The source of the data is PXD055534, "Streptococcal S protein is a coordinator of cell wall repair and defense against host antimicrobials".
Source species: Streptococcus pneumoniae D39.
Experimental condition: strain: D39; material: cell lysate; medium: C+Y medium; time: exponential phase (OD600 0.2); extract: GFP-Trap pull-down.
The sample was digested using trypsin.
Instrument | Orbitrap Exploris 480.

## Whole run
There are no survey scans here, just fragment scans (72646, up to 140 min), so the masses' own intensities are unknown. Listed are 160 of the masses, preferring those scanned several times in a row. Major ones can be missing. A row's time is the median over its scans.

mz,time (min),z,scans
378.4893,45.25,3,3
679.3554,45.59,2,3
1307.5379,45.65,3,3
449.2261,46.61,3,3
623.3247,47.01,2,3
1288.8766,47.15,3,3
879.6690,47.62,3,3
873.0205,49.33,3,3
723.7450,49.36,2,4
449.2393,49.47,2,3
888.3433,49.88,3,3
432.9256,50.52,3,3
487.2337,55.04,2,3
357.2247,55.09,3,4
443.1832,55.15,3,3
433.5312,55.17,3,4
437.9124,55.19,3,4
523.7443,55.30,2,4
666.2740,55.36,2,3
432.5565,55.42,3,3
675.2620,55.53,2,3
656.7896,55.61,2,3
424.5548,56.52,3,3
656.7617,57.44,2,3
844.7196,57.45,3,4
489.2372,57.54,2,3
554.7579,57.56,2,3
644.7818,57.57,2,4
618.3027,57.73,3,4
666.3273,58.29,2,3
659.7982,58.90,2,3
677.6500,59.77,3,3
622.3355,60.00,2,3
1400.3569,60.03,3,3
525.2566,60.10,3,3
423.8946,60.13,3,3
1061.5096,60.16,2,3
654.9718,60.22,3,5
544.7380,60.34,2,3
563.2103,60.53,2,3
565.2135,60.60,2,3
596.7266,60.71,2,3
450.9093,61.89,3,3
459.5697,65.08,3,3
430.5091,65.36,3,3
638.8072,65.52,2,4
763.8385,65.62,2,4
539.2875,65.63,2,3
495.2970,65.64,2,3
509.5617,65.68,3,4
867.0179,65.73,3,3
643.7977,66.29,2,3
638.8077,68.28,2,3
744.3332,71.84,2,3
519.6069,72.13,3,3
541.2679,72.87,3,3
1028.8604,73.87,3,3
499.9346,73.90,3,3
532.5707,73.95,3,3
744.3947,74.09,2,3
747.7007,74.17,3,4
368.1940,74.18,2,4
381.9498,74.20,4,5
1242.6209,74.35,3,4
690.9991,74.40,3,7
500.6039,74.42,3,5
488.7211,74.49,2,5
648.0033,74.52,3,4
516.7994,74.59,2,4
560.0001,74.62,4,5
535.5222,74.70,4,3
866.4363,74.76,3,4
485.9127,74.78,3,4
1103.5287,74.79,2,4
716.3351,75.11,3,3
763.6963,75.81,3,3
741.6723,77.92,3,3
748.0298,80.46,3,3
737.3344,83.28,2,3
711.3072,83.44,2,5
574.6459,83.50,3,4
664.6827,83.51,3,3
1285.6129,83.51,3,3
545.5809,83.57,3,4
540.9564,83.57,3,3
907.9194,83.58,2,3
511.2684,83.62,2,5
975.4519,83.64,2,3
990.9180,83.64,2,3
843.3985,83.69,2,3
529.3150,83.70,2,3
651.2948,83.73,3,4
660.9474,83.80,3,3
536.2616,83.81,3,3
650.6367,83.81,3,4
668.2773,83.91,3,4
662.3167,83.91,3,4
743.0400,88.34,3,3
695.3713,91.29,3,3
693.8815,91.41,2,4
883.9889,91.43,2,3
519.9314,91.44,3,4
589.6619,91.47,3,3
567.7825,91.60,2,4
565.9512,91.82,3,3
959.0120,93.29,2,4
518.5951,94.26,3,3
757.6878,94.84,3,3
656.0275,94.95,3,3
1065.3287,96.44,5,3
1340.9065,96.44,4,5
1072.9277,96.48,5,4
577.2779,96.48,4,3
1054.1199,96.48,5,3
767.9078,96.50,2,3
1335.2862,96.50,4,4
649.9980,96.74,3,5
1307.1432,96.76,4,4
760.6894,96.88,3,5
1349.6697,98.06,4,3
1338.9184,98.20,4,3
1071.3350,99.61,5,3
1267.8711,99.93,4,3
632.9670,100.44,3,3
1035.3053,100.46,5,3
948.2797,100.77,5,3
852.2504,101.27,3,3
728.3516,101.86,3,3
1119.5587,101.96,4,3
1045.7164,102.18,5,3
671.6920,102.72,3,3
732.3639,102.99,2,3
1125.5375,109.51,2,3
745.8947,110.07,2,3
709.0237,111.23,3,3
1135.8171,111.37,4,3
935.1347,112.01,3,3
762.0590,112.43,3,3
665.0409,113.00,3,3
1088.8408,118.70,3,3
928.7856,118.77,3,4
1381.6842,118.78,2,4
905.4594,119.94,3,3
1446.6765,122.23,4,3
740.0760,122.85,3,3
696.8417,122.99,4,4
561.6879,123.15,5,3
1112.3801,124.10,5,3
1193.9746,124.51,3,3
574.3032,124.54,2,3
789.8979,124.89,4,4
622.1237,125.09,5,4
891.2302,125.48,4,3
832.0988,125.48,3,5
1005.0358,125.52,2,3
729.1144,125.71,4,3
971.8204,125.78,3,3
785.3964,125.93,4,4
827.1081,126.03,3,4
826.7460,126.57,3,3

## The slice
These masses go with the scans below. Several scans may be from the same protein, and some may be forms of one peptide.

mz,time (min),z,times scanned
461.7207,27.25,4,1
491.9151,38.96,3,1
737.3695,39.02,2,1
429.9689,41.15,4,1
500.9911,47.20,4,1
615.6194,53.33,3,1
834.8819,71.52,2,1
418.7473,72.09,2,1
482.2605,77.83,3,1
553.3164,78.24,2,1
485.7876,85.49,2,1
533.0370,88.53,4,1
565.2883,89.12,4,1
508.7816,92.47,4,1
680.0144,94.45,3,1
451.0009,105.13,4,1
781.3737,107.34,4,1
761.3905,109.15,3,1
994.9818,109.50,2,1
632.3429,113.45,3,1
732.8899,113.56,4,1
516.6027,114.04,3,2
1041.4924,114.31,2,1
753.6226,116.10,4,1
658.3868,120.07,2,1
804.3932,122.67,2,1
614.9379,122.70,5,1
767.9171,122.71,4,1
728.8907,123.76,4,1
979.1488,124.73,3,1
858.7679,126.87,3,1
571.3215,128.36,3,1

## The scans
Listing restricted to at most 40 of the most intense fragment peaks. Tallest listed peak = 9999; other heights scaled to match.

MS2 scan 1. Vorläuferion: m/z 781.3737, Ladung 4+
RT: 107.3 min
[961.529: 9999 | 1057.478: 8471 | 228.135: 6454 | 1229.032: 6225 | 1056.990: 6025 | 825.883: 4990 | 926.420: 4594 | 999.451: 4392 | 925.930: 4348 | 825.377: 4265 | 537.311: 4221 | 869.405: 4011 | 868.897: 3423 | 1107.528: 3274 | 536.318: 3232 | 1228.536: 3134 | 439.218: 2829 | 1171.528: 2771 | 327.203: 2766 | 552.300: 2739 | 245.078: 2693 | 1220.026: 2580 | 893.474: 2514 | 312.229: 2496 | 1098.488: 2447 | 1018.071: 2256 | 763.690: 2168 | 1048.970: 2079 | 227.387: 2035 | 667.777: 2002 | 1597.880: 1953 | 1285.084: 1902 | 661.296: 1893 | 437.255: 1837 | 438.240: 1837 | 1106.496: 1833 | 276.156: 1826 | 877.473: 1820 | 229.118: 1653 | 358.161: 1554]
Proposed peptide: QVINVIDEVDFNSPEDRHSFNDIYEK 90%
Marked peaks: 228.135 [b2]; 1229.032 [y20^2+i]; 825.883 [y13^2+i]; 999.451 [y16^2]; 925.930 [y15^2]; 825.377 [y13^2]; 537.311 [b5-NH3]; 869.405 [y14^2+i]; 868.897 [y14^2]; 536.318 [b5-H2O]; 1228.536 [y20^2]; 439.218 [y3]; 327.203 [internal VIN]; 552.300 [y4]; 1220.026 [y20-NH3^2]; 893.474 [b8-H2O]; 1285.084 [y21^2]; 437.255 [b4-H2O]; 438.240 [b4-NH3]; 1106.496 [y18^2]; 276.156 [y2]; 358.161 [internal IDE]

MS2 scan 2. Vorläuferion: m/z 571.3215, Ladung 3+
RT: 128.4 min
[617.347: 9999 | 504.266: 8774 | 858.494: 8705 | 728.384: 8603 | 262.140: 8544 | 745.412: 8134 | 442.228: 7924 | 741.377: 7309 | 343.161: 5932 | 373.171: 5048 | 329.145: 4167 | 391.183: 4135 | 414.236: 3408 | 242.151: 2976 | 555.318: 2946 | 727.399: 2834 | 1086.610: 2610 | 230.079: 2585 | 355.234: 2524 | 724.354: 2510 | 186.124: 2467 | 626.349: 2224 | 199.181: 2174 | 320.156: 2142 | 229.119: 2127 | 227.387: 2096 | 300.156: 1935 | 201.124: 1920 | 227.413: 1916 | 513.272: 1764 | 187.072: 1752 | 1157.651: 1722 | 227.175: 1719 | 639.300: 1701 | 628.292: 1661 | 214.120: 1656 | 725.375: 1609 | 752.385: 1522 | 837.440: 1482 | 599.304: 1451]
Proposed peptide: IDNVLADILQLLEDK 99%
Marked peaks: 617.347 [y5]; 504.266 [y4]; 858.494 [y7]; 728.384 [y6-NH3]; 262.140 [y2]; 745.412 [y6]; 442.228 [b4]; 741.377 [b7]; 343.161 [b3]; 373.171 [y3-H2O]; 329.145 [internal DNV]; 391.183 [y3]; 414.236 [a4]; 242.151 [internal LQ]; 555.318 [b5]; 727.399 [y6-H2O]; 1086.610 [y9]; 230.079 [internal DN]; 355.234 [internal ILQ]; 724.354 [b7-NH3]; 186.124 [internal NV-CO]; 626.349 [b6]; 199.181 [internal IL-CO]; 229.119 [b2]; 300.156 [internal LAD]; 201.124 [a2]; 187.072 [internal AD]; 1157.651 [y10]; 227.175 [internal IL]; 214.120 [internal NV]; 837.440 [b8-NH3]

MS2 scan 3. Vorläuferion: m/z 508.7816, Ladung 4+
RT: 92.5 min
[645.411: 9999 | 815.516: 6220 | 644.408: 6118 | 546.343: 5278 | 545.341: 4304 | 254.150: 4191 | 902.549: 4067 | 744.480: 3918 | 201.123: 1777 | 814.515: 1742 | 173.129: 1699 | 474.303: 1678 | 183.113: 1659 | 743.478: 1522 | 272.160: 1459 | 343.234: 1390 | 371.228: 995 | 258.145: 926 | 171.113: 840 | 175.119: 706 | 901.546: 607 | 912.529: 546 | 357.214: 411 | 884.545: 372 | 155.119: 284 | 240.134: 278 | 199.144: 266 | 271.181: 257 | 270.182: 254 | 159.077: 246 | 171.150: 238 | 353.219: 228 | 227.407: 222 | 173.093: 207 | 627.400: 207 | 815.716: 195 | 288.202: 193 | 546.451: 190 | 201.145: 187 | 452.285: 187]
Proposed peptide: none found

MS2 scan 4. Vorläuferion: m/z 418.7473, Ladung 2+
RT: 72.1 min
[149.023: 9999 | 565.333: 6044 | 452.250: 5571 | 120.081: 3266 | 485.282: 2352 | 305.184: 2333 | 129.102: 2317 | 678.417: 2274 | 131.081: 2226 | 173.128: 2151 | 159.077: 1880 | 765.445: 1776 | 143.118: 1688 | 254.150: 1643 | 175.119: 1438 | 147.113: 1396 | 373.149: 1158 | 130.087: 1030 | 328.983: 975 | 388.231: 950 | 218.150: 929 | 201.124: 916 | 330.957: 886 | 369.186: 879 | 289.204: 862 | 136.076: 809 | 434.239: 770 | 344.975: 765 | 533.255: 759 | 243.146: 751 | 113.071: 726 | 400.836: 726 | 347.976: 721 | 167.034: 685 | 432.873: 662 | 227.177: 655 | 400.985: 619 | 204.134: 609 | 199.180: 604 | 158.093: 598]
Proposed peptide: ASIIFSAK 99%
Marked peaks: 565.333 [y5]; 452.250 [y4]; 120.081 [immonium F]; 305.184 [y3]; 129.102 [y1-H2O]; 678.417 [y6]; 131.081 [a2]; 159.077 [b2]; 765.445 [y7]; 254.150 [b3-H2O]; 147.113 [y1]; 130.087 [y1-NH3]; 218.150 [y2]; 201.124 [y2-NH3]; 434.239 [y4-H2O]; 227.177 [internal II]; 199.180 [internal II-CO]

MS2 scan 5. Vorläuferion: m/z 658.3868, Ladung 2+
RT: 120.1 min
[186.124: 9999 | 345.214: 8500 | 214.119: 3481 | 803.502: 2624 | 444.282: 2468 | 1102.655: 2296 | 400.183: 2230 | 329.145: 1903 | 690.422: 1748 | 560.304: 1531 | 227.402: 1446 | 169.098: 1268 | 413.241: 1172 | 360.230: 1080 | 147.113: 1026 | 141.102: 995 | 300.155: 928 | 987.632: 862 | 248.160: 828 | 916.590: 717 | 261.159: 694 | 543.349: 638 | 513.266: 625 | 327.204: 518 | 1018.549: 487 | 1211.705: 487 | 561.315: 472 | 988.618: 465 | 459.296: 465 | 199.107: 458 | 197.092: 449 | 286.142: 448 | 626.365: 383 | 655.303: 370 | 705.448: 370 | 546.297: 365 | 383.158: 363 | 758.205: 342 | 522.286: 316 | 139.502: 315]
Proposed peptide: NVDAILFVVPTK 99%
Marked peaks: 186.124 [a2]; 345.214 [y3]; 214.119 [b2]; 803.502 [y7]; 444.282 [y4]; 1102.655 [y10]; 400.183 [b4]; 329.145 [b3]; 690.422 [y6]; 413.241 [internal DAIL]; 360.230 [internal LFV]; 147.113 [y1]; 300.155 [internal DAI]; 987.632 [y9]; 248.160 [y2]; 916.590 [y8]; 261.159 [internal LF]; 543.349 [y5]; 513.266 [b5]; 327.204 [y3-H2O]; 459.296 [internal LFVV]; 199.107 [internal PT]; 197.092 [b2-NH3]; 286.142 [internal VDA]; 383.158 [b4-NH3]

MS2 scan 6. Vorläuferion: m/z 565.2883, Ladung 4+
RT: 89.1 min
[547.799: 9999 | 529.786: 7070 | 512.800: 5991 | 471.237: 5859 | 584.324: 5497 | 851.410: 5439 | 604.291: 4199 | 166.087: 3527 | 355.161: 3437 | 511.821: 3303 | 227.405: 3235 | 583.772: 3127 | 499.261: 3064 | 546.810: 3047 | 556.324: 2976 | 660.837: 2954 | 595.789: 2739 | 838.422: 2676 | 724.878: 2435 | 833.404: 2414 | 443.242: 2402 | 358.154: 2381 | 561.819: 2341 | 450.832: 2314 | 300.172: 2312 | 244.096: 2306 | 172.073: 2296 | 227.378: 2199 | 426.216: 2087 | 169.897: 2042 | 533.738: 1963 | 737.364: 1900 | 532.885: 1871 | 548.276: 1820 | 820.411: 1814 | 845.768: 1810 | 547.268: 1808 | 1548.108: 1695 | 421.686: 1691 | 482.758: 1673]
Proposed peptide: IWGNLPEQINEINTHHTNK 70%; or IWGNIPEQINEINTHHTNK 30%
I/L variants: identical fragment masses.
Marked peaks, taking the likeliest candidate: 471.237 [b4]; 584.324 [b5]; 851.410 [y7]; 604.291 [y10^2]; 355.161 [internal PEQ]; 499.261 [y4]; 556.324 [a5]; 660.837 [y11^2]; 595.789 [y10-NH3^2]; 724.878 [y12^2]; 833.404 [y7-H2O]; 443.242 [a4]; 358.154 [internal WGN]; 300.172 [b2]; 426.216 [y7^2]; 737.364 [y6]; 547.268 [y9^2]; 482.758 [y8^2]

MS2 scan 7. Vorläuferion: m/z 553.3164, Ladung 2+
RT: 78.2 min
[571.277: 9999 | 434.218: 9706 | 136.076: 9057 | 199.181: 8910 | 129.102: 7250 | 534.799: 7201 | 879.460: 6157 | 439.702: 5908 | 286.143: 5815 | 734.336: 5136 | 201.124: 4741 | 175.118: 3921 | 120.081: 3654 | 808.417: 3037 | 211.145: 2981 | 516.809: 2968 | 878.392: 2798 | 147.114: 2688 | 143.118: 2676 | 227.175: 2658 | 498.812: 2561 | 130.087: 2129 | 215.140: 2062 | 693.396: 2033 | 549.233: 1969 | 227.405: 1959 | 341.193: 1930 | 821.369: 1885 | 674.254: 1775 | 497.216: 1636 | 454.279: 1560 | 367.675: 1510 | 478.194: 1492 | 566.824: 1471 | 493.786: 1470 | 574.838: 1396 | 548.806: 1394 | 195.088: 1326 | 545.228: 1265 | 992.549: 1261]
Proposed peptide: LLADYQAIAK 99%
Marked peaks: 136.076 [immonium Y]; 199.181 [a2]; 129.102 [y1-H2O]; 879.460 [y8]; 201.124 [y2-NH3]; 808.417 [y7]; 147.114 [y1]; 227.175 [b2]; 130.087 [y1-NH3]; 693.396 [y6]; 478.194 [internal ADYQ]; 992.549 [y9]

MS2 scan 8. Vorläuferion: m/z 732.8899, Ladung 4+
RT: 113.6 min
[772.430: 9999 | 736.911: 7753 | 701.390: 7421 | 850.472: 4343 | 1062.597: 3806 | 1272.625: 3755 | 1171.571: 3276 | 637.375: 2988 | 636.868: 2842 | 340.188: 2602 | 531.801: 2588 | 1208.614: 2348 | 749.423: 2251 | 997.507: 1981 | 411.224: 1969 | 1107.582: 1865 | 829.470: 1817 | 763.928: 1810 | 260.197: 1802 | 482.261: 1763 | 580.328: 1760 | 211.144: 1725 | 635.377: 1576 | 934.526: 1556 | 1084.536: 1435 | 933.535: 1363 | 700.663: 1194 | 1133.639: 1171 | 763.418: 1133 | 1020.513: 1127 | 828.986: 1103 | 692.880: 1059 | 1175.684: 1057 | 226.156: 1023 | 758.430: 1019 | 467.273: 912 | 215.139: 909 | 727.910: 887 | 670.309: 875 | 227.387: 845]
Proposed peptide: KPKPSPVQAEPLEAAITSSM[Oxidation]TNFDILK 99%
Marked peaks: 772.430 [b15^2]; 736.911 [b14^2]; 701.390 [b13^2]; 850.472 [y7]; 1062.597 [b10]; 1272.625 [y11]; 1171.571 [y10]; 637.375 [b12^2+i]; 636.868 [b12^2]; 340.188 [internal EPL]; 531.801 [b10^2]; 1208.614 [y11-CH4SO]; 749.423 [y6]; 997.507 [y8]; 411.224 [internal AEPL]; 763.928 [b15-NH3^2]; 260.197 [y2]; 482.261 [internal PLEAA]; 580.328 [b11^2]; 211.144 [internal PL]; 1084.536 [y9]; 763.418 [b15-H2O^2]; 692.880 [b13-NH3^2]; 226.156 [b2]; 467.273 [b9^2]; 215.139 [internal IT]; 727.910 [b14-H2O^2]

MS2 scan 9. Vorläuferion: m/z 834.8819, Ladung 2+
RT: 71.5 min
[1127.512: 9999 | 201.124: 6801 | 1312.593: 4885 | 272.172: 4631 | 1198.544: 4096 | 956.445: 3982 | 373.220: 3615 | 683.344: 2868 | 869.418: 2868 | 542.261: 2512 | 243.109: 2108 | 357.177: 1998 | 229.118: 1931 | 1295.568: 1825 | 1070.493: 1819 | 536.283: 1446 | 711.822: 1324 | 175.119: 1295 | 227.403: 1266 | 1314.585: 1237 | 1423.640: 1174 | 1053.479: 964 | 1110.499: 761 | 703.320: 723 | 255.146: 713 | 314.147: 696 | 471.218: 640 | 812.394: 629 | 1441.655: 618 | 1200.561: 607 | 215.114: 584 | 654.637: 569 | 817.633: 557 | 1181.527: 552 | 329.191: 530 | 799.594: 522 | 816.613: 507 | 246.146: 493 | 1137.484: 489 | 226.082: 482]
Proposed peptide: DIQNAGNSGEFYTPR 99%
Marked peaks: 1127.512 [y10]; 201.124 [a2]; 1312.593 [y12]; 272.172 [y2]; 1198.544 [y11]; 956.445 [y8]; 373.220 [y3]; 683.344 [y5]; 869.418 [y7]; 542.261 [b5]; 243.109 [internal QN]; 357.177 [b3]; 229.118 [b2]; 1295.568 [y12-NH3]; 1070.493 [y9]; 536.283 [y4]; 711.822 [y13-H2O^2]; 175.119 [y1]; 255.146 [y2-NH3]; 314.147 [internal QNA]; 471.218 [b4]; 812.394 [y6]; 215.114 [internal QN-CO]; 1181.527 [y11-NH3]

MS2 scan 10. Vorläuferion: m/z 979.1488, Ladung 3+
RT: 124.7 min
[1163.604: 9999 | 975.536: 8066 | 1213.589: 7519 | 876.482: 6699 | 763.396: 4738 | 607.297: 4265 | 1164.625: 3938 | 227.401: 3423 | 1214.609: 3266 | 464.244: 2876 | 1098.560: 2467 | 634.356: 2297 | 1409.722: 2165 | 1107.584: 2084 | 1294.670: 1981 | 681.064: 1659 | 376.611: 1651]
Proposed peptide: AGDALGRGESLADIEANMGMVIEGISTTR via the M+1 peak 90%
Marked peaks: 1163.604 [y11]; 975.536 [y9]; 1213.589 [b13]; 876.482 [y8]; 763.396 [y7]; 607.297 [b13^2]; 464.244 [y4]; 1098.560 [b12]; 634.356 [y6]; 1294.670 [y12]

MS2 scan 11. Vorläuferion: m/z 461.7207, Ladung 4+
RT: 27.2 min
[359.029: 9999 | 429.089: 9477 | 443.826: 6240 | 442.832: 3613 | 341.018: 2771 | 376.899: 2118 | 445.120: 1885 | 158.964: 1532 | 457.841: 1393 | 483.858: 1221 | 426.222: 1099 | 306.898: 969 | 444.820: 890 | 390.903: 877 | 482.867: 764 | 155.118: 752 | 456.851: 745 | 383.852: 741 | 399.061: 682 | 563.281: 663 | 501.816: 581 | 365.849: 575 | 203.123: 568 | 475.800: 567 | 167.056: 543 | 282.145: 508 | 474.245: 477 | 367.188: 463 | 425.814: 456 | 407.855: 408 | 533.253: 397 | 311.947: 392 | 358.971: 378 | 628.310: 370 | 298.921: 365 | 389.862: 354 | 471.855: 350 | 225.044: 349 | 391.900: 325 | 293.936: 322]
Proposed peptide: VMQETHGNPSSIHGHGR 90%
Marked peaks: 426.222 [y4]; 563.281 [y5]; 203.123 [a2]; 282.145 [y5^2]; 474.245 [y9^2]; 628.310 [y12^2]

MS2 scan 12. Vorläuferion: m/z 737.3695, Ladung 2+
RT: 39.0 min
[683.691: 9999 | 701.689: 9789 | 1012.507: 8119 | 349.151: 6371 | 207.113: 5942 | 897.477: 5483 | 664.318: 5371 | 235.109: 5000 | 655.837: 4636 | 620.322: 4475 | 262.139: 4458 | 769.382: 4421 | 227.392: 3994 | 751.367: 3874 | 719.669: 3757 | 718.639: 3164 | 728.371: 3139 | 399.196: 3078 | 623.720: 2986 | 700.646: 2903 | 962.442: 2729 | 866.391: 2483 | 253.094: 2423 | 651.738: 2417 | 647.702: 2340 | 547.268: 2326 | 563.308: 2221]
Proposed peptide: YANLDKEQLHDK 99%
Marked peaks: 1012.507 [y8]; 349.151 [b3]; 207.113 [a2]; 897.477 [y7]; 664.318 [b11^2]; 235.109 [b2]; 655.837 [y11^2]; 620.322 [y10^2]; 262.139 [y2]; 769.382 [y6]; 751.367 [y6-H2O]; 728.371 [precursor-H2O^2]; 399.196 [y3]; 962.442 [b8]; 253.094 [internal HD]; 563.308 [y9^2]

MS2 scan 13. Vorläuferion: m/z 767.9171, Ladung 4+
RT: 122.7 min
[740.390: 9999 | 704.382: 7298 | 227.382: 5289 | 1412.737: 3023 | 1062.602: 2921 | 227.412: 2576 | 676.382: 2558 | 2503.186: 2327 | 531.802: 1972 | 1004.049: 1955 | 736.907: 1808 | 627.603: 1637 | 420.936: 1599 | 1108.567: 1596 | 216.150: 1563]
Relative to scan 8, this peptide measures about 140.11 Da heavier. Recurring here: scan 8's b10, b10^2 and b14^2. Shifted by that mass: that scan's y11 to 1412.737 (y12 here).
Proposed peptide: KPKPSPVQAEPLEAAITSSMTNFDILKR 60%
Marked peaks: 1412.737 [y12]; 1062.602 [b10]; 531.802 [b10^2]; 1004.049 [y18^2]; 736.907 [b14^2]

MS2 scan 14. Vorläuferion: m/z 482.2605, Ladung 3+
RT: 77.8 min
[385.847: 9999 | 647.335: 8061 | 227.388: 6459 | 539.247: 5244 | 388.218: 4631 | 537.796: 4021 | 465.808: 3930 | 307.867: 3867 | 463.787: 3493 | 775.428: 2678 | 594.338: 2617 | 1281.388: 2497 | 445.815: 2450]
Proposed peptide: QEIADLKEELTR 90%
Marked peaks: 647.335 [y5]; 539.247 [b5-H2O]; 388.218 [y6^2]; 537.796 [y9^2]; 775.428 [y6]; 594.338 [y10^2]

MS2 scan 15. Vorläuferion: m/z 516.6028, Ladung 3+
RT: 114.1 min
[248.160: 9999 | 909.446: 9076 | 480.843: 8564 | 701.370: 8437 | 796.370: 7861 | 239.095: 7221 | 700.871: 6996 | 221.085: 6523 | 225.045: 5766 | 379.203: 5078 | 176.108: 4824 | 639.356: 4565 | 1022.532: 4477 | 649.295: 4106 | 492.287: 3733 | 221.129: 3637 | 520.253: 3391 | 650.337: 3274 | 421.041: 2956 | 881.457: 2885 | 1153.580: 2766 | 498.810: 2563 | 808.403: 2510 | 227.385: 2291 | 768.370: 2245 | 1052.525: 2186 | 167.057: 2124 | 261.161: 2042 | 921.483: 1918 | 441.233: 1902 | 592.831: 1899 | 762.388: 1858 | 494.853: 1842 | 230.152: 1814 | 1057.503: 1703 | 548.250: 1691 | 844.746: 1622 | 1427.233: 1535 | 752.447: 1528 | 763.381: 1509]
Proposed peptide: FTDRFELFIMTK 98%
Marked peaks: 248.160 [y2]; 909.446 [b7]; 701.370 [y11^2+i]; 796.370 [b6]; 700.871 [y11^2]; 379.203 [y3]; 639.356 [y5]; 492.287 [y4]; 221.129 [a2]; 520.253 [b4]; 650.337 [y10^2]; 881.457 [a7]; 768.370 [a6]; 261.161 [internal LF]; 592.831 [y9^2]; 230.152 [y2-H2O]; 548.250 [internal DRFE]; 752.447 [y6]

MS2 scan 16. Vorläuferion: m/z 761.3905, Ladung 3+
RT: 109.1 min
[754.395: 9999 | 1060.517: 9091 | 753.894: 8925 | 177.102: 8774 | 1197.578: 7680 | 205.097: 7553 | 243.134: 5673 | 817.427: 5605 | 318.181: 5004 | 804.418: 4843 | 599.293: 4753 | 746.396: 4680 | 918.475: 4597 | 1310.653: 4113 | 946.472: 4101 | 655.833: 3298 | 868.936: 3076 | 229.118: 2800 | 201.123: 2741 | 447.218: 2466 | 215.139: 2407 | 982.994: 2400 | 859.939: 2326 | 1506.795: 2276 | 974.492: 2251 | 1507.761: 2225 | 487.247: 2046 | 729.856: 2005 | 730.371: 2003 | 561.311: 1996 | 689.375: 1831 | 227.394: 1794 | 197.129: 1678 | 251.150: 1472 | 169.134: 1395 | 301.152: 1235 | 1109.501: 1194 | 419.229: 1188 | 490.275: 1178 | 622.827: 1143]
Proposed peptide: GFLEVETPVLHNEAGGAAARPF 99%
Marked peaks: 754.395 [y15^2+i]; 1060.517 [y11]; 753.894 [y15^2]; 177.102 [a2]; 1197.578 [y12]; 205.097 [b2]; 243.134 [internal LE]; 817.427 [y9]; 318.181 [b3]; 804.418 [y16^2]; 599.293 [y12^2]; 746.396 [y8]; 918.475 [y18^2]; 1310.653 [y13]; 946.472 [y10]; 655.833 [y13^2]; 868.936 [y17^2]; 229.118 [internal EV]; 201.123 [internal EV-CO]; 447.218 [b4]; 215.139 [internal LE-CO]; 982.994 [y19^2]; 859.939 [y17-H2O^2]; 1506.795 [y15]; 974.492 [y19-NH3^2]; 561.311 [y5]; 689.375 [y7]; 197.129 [internal PV]; 251.150 [internal LH]; 169.134 [internal PV-CO]; 419.229 [a4]; 490.275 [y4]

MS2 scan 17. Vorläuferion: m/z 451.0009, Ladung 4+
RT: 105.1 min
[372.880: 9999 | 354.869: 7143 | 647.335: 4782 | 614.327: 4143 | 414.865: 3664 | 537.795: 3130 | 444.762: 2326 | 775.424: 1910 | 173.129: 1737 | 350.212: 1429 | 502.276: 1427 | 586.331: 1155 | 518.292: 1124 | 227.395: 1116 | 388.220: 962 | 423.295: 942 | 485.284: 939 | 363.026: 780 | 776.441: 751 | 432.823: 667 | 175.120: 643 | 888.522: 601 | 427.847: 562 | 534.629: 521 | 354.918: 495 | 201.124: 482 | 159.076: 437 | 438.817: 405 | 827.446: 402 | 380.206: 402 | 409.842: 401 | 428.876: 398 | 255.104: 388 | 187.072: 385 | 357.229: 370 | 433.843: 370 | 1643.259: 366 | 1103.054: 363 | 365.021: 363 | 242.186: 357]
Compared with scan 14, the neutral mass is about 356.21 Da heavier. Shared peaks include scan 14's y5, y6^2 and y9^2.
Proposed peptide: SLRQEIADLKEELTR 99%
Marked peaks: 647.335 [y5]; 614.327 [b5]; 537.795 [y9^2]; 444.762 [y7^2]; 173.129 [a2]; 502.276 [y8^2]; 586.331 [a5]; 518.292 [y4]; 388.220 [y6^2]; 485.284 [b4]; 175.120 [y1]; 888.522 [y7]; 201.124 [b2]; 159.076 [internal AD-CO]; 187.072 [internal AD]; 357.229 [b3]; 242.186 [internal LK]

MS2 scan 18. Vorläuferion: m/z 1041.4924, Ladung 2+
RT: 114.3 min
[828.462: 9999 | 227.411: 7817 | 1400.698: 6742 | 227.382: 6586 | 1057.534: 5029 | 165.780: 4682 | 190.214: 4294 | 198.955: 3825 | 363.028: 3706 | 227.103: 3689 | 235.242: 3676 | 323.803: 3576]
Proposed peptide: EYGNAFTELNDPIDQLSR 60%
Marked peaks: 828.462 [y7]; 1400.698 [y12]; 1057.534 [y9]

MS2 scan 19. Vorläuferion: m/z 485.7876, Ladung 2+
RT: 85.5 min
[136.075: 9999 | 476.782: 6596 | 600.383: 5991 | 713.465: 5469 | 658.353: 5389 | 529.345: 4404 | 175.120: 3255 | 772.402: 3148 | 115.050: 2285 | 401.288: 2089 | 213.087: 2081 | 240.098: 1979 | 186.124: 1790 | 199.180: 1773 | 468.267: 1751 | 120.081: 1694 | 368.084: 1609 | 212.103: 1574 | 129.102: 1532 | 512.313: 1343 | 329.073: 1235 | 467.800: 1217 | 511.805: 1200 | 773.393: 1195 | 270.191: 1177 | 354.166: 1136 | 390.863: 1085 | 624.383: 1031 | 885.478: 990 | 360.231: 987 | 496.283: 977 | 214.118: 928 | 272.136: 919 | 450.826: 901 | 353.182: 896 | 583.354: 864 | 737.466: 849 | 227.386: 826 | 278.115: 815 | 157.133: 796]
Proposed peptide: QELAQLLR 99%
Marked peaks: 476.782 [precursor-H2O^2]; 600.383 [y5]; 713.465 [y6]; 529.345 [y4]; 175.120 [y1]; 401.288 [y3]; 240.098 [b2-H2O]; 270.191 [y2-H2O]; 354.166 [b3-NH3]; 353.182 [b3-H2O]; 583.354 [y5-NH3]

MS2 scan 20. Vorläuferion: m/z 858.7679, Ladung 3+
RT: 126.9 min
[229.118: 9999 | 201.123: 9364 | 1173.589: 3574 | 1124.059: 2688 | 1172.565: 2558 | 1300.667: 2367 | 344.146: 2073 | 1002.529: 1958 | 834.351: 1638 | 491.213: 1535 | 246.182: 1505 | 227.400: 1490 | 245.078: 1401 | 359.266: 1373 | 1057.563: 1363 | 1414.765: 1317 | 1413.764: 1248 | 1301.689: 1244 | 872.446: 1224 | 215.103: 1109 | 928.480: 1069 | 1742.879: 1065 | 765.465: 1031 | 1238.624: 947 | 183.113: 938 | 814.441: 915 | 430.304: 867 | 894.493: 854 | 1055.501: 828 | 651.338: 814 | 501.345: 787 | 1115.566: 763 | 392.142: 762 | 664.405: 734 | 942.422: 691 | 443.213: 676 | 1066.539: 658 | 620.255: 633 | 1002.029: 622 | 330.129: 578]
Proposed peptide: VEVDEFLDDVIKDYETYAALVK 99%
Marked peaks: 229.118 [b2]; 201.123 [a2]; 1173.589 [y20^2]; 1124.059 [y19^2]; 1172.565 [y10]; 1300.667 [y11]; 344.146 [internal EVD]; 491.213 [internal VDEF]; 246.182 [y2]; 245.078 [internal DE]; 359.266 [y3]; 1057.563 [y9]; 1414.765 [y12+i]; 1413.764 [y12]; 215.103 [internal VD]; 928.480 [y16^2]; 1742.879 [y15]; 765.465 [y7]; 814.441 [y14^2]; 430.304 [y4]; 894.493 [y8]; 501.345 [y5]; 1115.566 [y19-NH3^2]; 664.405 [y6]; 443.213 [b4]; 1066.539 [y18^2]; 1002.029 [y17^2]; 330.129 [internal DDV]

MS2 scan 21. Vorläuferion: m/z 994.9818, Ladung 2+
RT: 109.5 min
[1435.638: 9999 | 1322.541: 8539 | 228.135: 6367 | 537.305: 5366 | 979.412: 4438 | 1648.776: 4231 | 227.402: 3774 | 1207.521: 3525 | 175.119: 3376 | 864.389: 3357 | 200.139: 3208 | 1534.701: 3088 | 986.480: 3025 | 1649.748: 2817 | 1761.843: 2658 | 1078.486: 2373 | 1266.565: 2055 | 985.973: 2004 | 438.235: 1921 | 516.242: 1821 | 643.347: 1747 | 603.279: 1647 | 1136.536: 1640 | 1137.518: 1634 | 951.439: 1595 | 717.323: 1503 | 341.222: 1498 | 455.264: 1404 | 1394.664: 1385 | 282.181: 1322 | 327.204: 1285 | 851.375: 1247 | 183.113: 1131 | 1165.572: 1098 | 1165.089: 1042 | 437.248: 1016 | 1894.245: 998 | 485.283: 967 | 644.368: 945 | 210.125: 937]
Proposed peptide: QVINVIDEVDFNSPEDR 99%
Marked peaks: 1435.638 [y12]; 1322.541 [y11]; 228.135 [b2]; 537.305 [b5-NH3]; 979.412 [y8]; 1648.776 [y14]; 1207.521 [y10]; 175.119 [y1]; 864.389 [y7]; 200.139 [a2]; 1534.701 [y13]; 986.480 [precursor-NH3^2]; 1761.843 [y15]; 1078.486 [y9]; 985.973 [precursor-H2O^2]; 438.235 [b4-NH3]; 516.242 [y4]; 603.279 [y5]; 717.323 [y6]; 341.222 [b3]; 455.264 [b4]; 327.204 [internal VIN]; 437.248 [b4-H2O]; 210.125 [b2-H2O]

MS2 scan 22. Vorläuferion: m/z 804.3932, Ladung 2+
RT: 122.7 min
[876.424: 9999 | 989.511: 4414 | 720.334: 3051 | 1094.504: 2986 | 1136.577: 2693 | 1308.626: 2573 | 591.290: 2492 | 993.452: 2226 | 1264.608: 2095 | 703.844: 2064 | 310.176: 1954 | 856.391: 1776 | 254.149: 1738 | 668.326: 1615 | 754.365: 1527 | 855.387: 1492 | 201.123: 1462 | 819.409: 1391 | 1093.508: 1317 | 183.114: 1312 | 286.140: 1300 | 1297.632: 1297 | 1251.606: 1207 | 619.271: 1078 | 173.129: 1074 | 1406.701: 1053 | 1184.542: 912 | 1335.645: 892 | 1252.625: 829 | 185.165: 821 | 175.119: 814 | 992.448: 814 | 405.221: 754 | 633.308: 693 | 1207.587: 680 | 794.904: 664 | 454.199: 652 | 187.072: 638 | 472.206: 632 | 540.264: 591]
Proposed peptide: ADLGDFLGVEGEVMR 99%
Marked peaks: 876.424 [y8]; 989.511 [y9]; 720.334 [y6]; 1136.577 [y10]; 1308.626 [y12]; 591.290 [y5]; 819.409 [y7]; 286.140 [internal DLG]; 1251.606 [y11]; 619.271 [b6]; 175.119 [y1]; 454.199 [b5-H2O]; 187.072 [b2]; 472.206 [b5]

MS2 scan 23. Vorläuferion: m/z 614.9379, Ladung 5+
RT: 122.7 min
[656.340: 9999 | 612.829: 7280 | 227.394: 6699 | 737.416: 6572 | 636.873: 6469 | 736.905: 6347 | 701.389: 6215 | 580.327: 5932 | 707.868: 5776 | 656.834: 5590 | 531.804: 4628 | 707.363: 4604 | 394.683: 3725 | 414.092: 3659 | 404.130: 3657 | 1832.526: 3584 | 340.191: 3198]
Proposed peptide: KPKPSPVQAEPLEAAITSSMTNFDILKR via the M+2 peak 85%
Marked peaks: 656.340 [y11^2]; 612.829 [y10^2]; 636.873 [b12^2]; 736.905 [b14^2]; 701.389 [b13^2]; 580.327 [b11^2]; 531.804 [b10^2]

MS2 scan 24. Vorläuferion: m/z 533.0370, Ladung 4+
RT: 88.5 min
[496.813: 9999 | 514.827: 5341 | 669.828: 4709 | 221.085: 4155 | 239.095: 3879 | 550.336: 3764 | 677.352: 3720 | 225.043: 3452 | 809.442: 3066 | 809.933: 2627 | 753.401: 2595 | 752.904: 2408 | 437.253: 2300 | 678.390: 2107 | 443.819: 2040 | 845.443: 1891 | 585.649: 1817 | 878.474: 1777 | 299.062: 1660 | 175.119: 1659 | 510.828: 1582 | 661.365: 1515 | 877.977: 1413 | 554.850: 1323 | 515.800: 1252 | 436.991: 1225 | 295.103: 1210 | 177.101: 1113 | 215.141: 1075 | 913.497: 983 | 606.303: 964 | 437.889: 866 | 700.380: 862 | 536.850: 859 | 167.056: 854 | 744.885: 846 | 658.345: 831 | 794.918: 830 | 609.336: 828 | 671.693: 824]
Proposed peptide: VGFAHLQDREGQIQIYVR 99%
Marked peaks: 669.828 [b12^2]; 550.336 [y4]; 677.352 [y17^3]; 809.442 [y13^2]; 753.401 [b7]; 752.904 [y12^2]; 437.253 [y3]; 678.390 [y5]; 585.649 [y14^3]; 878.474 [y14^2+i]; 175.119 [y1]; 661.365 [y5-NH3]; 877.977 [y14^2]; 913.497 [y15^2]; 658.345 [y16^3]; 609.336 [y15^3]

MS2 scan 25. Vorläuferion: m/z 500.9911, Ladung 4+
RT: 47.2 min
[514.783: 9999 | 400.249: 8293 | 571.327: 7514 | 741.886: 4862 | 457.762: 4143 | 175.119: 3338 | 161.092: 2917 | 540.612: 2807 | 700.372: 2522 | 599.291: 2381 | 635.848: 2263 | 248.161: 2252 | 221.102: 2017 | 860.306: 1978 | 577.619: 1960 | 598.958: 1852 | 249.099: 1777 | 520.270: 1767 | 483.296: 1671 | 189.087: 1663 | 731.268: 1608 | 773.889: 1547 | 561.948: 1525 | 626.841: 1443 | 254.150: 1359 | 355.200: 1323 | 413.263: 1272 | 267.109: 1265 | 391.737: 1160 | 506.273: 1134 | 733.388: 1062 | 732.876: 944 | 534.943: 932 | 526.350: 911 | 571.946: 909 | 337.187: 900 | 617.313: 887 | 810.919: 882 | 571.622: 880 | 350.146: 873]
Proposed peptide: STEHM[Oxidation]EELNDQQIVRR 99%
Marked peaks: 514.783 [y8^2]; 400.249 [y6^2]; 571.327 [y9^2]; 741.886 [y12-CH4SO^2]; 457.762 [y7^2]; 175.119 [y1]; 161.092 [a2]; 700.372 [y11^2]; 635.848 [y10^2]; 860.306 [b7]; 249.099 [internal EH-H2O]; 189.087 [b2]; 731.268 [b6]; 773.889 [y12^2]; 561.948 [y13^3]; 626.841 [y10-H2O^2]; 413.263 [y3-NH3]; 267.109 [internal EH]; 391.737 [y6-NH3^2]; 506.273 [y8-NH3^2]; 526.350 [y4-NH3]

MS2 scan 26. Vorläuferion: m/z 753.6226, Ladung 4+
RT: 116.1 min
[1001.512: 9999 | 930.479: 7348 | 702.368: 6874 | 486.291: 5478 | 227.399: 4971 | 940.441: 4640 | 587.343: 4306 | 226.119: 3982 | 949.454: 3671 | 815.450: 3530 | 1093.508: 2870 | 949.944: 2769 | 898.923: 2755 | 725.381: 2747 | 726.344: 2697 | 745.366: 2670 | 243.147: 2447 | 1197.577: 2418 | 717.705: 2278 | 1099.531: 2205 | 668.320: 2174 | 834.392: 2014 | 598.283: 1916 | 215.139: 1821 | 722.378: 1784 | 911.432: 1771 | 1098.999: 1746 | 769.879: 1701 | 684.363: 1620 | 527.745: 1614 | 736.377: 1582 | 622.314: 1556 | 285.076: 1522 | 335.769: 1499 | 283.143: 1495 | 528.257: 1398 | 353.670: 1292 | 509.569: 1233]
Proposed peptide: NKPEEQAQEVADKAEETIADLDTPIEK 99%
Marked peaks: 1001.512 [y9]; 930.479 [y8]; 702.368 [y6]; 486.291 [y4]; 940.441 [b17-H2O^2]; 587.343 [y5]; 226.119 [b2-NH3]; 949.454 [b17^2]; 815.450 [y7]; 898.923 [b16^2]; 726.344 [b6]; 243.147 [b2]; 1099.531 [y20-NH3^2]; 834.392 [b15^2]; 598.283 [b5]; 215.139 [internal TI]; 1098.999 [b20^2]; 769.879 [b14^2]; 684.363 [y6-H2O]; 527.745 [b9^2]

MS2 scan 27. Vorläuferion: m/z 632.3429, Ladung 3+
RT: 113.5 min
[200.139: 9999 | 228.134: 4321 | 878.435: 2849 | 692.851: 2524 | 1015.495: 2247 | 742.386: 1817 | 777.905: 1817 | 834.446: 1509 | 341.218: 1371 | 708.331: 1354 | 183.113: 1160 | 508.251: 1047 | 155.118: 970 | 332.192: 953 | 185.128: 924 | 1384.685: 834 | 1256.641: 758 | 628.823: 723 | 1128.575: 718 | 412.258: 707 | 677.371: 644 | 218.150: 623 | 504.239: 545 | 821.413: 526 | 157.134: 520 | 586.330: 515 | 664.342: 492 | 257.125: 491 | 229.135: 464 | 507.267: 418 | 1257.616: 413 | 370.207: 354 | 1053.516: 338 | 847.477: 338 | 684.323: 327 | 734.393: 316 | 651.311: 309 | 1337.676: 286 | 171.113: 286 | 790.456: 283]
Proposed peptide: NIIAVGAGALHGLGFGDNAK 99%
Marked peaks: 200.139 [a2]; 228.134 [b2]; 878.435 [y9]; 692.851 [y15^2]; 1015.495 [y10]; 742.386 [y16^2]; 777.905 [y17^2]; 834.446 [y18^2]; 341.218 [b3]; 708.331 [y7]; 508.251 [y10^2]; 332.192 [y3]; 185.128 [internal IA]; 1384.685 [y15]; 1256.641 [y13]; 628.823 [y13^2]; 1128.575 [y11]; 412.258 [b4]; 218.150 [y2]; 504.239 [y5]; 821.413 [y8]; 157.134 [internal IA-CO]; 664.342 [y14^2]; 257.125 [internal GAGA]; 651.311 [y6]; 171.113 [internal AV]

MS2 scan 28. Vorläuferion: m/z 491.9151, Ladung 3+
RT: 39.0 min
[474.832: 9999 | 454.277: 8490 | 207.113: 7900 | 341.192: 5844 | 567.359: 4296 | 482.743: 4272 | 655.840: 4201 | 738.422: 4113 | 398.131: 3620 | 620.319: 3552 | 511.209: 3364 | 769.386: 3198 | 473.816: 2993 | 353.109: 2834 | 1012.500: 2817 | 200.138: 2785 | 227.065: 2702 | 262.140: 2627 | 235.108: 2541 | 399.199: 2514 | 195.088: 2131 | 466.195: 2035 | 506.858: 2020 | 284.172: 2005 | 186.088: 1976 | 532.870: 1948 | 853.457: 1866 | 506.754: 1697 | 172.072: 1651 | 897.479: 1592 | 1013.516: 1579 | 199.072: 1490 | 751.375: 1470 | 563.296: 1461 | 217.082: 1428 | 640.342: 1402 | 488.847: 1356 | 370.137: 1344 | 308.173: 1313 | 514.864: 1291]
Same neutral mass as scan 12, in a different charge state and at about the same time. Recurring here: that scan's y2, y3, y6, y7, y8, y9^2, y10^2 and y11^2.
Proposed peptide: YANLDKEQLHDK 99%
Marked peaks: 207.113 [a2]; 655.840 [y11^2]; 620.319 [y10^2]; 769.386 [y6]; 1012.500 [y8]; 262.140 [y2]; 235.108 [b2]; 399.199 [y3]; 506.754 [y8^2]; 897.479 [y7]; 751.375 [y6-H2O]; 563.296 [y9^2]; 640.342 [y5]
Likely interfering peptide: EDGNILGHK, 2+, precursor 491.75. Ions: 284.172 [y2]; 341.192 [y3]; 454.277 [y4]; 567.359 [y5]; 738.422 [y7]; 853.457 [y8]

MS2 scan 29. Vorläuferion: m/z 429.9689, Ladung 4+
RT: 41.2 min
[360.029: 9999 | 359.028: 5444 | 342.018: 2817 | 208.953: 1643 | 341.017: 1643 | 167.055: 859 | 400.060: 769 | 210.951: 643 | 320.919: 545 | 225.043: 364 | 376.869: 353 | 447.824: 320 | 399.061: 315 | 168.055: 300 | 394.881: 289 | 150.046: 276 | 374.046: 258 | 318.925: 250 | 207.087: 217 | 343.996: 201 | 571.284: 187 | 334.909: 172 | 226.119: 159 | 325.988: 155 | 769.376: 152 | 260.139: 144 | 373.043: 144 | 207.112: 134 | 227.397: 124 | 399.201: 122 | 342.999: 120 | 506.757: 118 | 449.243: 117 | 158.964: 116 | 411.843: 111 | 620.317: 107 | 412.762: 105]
Relative to scan 12, this peptide measures about 243.12 Da heavier. Shared peaks include scan 12's y3, y6 and y10^2.
Proposed peptide: DKYANLDKEQLHDK 90%
Marked peaks: 226.119 [b2-H2O]; 769.376 [y6]; 399.201 [y3]; 506.757 [y8^2]; 449.243 [y7^2]; 620.317 [y10^2]

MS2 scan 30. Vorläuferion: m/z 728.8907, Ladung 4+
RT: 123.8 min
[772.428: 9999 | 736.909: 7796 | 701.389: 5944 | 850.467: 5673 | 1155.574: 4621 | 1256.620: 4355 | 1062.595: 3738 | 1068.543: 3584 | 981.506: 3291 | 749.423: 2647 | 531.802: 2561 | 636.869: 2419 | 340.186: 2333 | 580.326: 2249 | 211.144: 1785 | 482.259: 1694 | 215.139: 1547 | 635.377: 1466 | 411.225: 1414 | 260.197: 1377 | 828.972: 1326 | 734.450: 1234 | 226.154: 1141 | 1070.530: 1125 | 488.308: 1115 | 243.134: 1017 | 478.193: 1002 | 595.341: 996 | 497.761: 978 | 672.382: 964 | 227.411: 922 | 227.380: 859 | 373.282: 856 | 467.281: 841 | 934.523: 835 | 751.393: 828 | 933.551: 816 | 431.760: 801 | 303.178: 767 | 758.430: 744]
Relative to scan 8, the neutral mass is about 16.00 Da lighter. Shared peaks include scan 8's b11^2, b12^2, b13^2, b14^2, b15^2, y2, y6 and y7. Moved by the same mass: that scan's y8 to 981.506, y9 to 1068.543, y10 to 1155.574, y11 to 1256.620.
Proposed peptide: KPKPSPVQAEPLEAAITSSMTNFDILK 99%
Marked peaks: 772.428 [b15^2]; 736.909 [b14^2]; 701.389 [b13^2]; 850.467 [y7]; 1155.574 [y10]; 1256.620 [y11]; 1062.595 [b10]; 1068.543 [y9]; 981.506 [y8]; 749.423 [y6]; 531.802 [b10^2]; 636.869 [b12^2]; 340.186 [internal EPL]; 580.326 [b11^2]; 211.144 [internal PL]; 482.259 [internal PLEAA]; 215.139 [internal IT]; 411.225 [internal AEPL]; 260.197 [y2]; 828.972 [b16^2]; 734.450 [b7]; 226.154 [b2]; 488.308 [y4]; 243.134 [internal LE]; 478.193 [internal TNFD]; 595.341 [internal PLEAAI]; 373.282 [y3]; 467.281 [b9^2]; 933.551 [b9]; 431.760 [b8^2]

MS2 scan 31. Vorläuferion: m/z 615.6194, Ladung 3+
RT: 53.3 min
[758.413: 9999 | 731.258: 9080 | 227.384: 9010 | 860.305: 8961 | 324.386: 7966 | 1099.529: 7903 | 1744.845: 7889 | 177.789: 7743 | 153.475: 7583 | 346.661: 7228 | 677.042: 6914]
Proposed peptide: STEHM[Oxidation]EELNDQQIVR 60%
Marked peaks: 758.413 [y6]; 731.258 [b6]; 860.305 [b7]

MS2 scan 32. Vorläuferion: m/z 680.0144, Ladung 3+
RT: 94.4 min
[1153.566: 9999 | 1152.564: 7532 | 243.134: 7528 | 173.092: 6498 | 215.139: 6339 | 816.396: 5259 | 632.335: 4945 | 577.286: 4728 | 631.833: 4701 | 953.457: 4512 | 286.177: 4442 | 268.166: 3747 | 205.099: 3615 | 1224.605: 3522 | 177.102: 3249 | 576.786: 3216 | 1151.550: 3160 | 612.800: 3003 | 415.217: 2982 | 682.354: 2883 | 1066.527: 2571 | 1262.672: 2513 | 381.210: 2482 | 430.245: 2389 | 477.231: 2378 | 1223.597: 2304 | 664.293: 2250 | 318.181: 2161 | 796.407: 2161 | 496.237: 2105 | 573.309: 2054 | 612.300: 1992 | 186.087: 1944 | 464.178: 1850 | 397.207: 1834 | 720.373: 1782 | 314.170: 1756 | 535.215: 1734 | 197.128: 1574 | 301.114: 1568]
Compared with scan 16, this peptide measures about 244.13 Da lighter. Recurring here: that scan's b2 and b3. Moved by the same mass, divided by the ion's charge: that scan's y9 to 573.309 (y7 here), y11 to 816.396 (y9 here), y12 to 953.457 (y10 here), y12^2 to 477.231 (y10^2 here), y13 to 1066.527 (y11 here).
Proposed peptide: GFLEVETPVLHNEAGGAAAR 90%
Marked peaks: 816.396 [y9]; 632.335 [y13^2+i]; 631.833 [y13^2]; 953.457 [y10]; 205.099 [b2]; 177.102 [a2]; 682.354 [y14^2]; 1066.527 [y11]; 1262.672 [y13]; 477.231 [y10^2]; 318.181 [b3]; 796.407 [y16^2]; 573.309 [y7]; 186.087 [internal AGG]

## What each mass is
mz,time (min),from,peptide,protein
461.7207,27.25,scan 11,VMQETHGNPSSIHGHGR,cysteine desulfurase (A0A0H2ZM13)
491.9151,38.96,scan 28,YANLDKEQLHDK,lysS
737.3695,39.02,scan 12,YANLDKEQLHDK,lysS
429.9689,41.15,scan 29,DKYANLDKEQLHDK,lysS
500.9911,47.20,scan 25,STEHM[Oxidation]EELNDQQIVRR,lysS
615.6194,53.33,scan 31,STEHM[Oxidation]EELNDQQIVR (uncertain),"lysS, if the peptide is right"
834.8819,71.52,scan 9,DIQNAGNSGEFYTPR,hsdM
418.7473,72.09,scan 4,ASIIFSAK,gpsB
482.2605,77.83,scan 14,QEIADLKEELTR,gpsB
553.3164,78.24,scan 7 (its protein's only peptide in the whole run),LLADYQAIAK,smc (rests on one peptide)
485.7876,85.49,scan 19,QELAQLLR,cysteine desulfurase (A0A0H2ZM13)
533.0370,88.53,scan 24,VGFAHLQDREGQIQIYVR,lysS
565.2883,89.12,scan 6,IWGNLPEQINEINTHHTNK (I or L uncertain),gpsA
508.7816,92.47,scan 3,unassigned,-
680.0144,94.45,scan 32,GFLEVETPVLHNEAGGAAAR,lysS
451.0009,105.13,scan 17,SLRQEIADLKEELTR,gpsB
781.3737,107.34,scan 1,QVINVIDEVDFNSPEDRHSFNDIYEK,hsdM
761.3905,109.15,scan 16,GFLEVETPVLHNEAGGAAARPF,lysS
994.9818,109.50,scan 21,QVINVIDEVDFNSPEDR,hsdM
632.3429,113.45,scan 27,NIIAVGAGALHGLGFGDNAK,gpsA
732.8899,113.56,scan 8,KPKPSPVQAEPLEAAITSSM[Oxidation]TNFDILK,gpsB
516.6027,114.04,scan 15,FTDRFELFIMTK,lysS
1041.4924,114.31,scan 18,EYGNAFTELNDPIDQLSR (uncertain),"lysS, if the peptide is right"
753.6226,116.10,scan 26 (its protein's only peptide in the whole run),NKPEEQAQEVADKAEETIADLDTPIEK,"Membrane protein, putative (A0A0H2ZQV5) (rests on one peptide)"
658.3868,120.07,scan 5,NVDAILFVVPTK,gpsA
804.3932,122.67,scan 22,ADLGDFLGVEGEVMR,lysS
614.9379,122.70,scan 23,KPKPSPVQAEPLEAAITSSMTNFDILKR via the M+2 peak,gpsB
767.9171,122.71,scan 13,KPKPSPVQAEPLEAAITSSMTNFDILKR (uncertain),"gpsB, if the peptide is right"
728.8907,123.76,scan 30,KPKPSPVQAEPLEAAITSSMTNFDILK,gpsB
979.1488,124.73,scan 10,AGDALGRGESLADIEANMGMVIEGISTTR via the M+1 peak,gpsA
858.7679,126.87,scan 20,VEVDEFLDDVIKDYETYAALVK,gpsB
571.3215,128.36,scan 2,IDNVLADILQLLEDK,hsdM

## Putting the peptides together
- Scans 1, 2, 9 and 21: 4 peptides of site-specific DNA-methyltransferase (adenine-specific) (hsdM, A0A0H2ZNQ8). These scans cover residues 128-153, 157-171 and 473-487 of its 487 residues.
- Scans 4, 8, 14, 17, 20, 23 and 30: 6 peptides of Cell cycle protein GpsB (gpsB, Q04M95). These scans cover residues 2-9 and 26-90 of its 109 residues. Scan 13 may belong here too.
- Scans 5, 6, 10 and 27: 4 peptides of Glycerol-3-phosphate dehydrogenase [NAD(P)+] (gpsA, Q04I82). These scans cover residues 31-49, 73-84, 195-214 and 262-290 of its 338 residues.
- Scans 11 and 19: 2 peptides of cysteine desulfurase (SPD_0979, A0A0H2ZM13). These scans cover residues 23-39 and 50-57 of its 371 residues.
- Scans 12, 15, 16, 22, 24, 25, 28, 29 and 32: 8 peptides of Lysine--tRNA ligase (lysS, Q04LI2). These scans cover residues 2-17, 46-59, 78-95, 110-124, 196-217 and 404-415 of its 496 residues. Scans 18 and 31 may belong here too.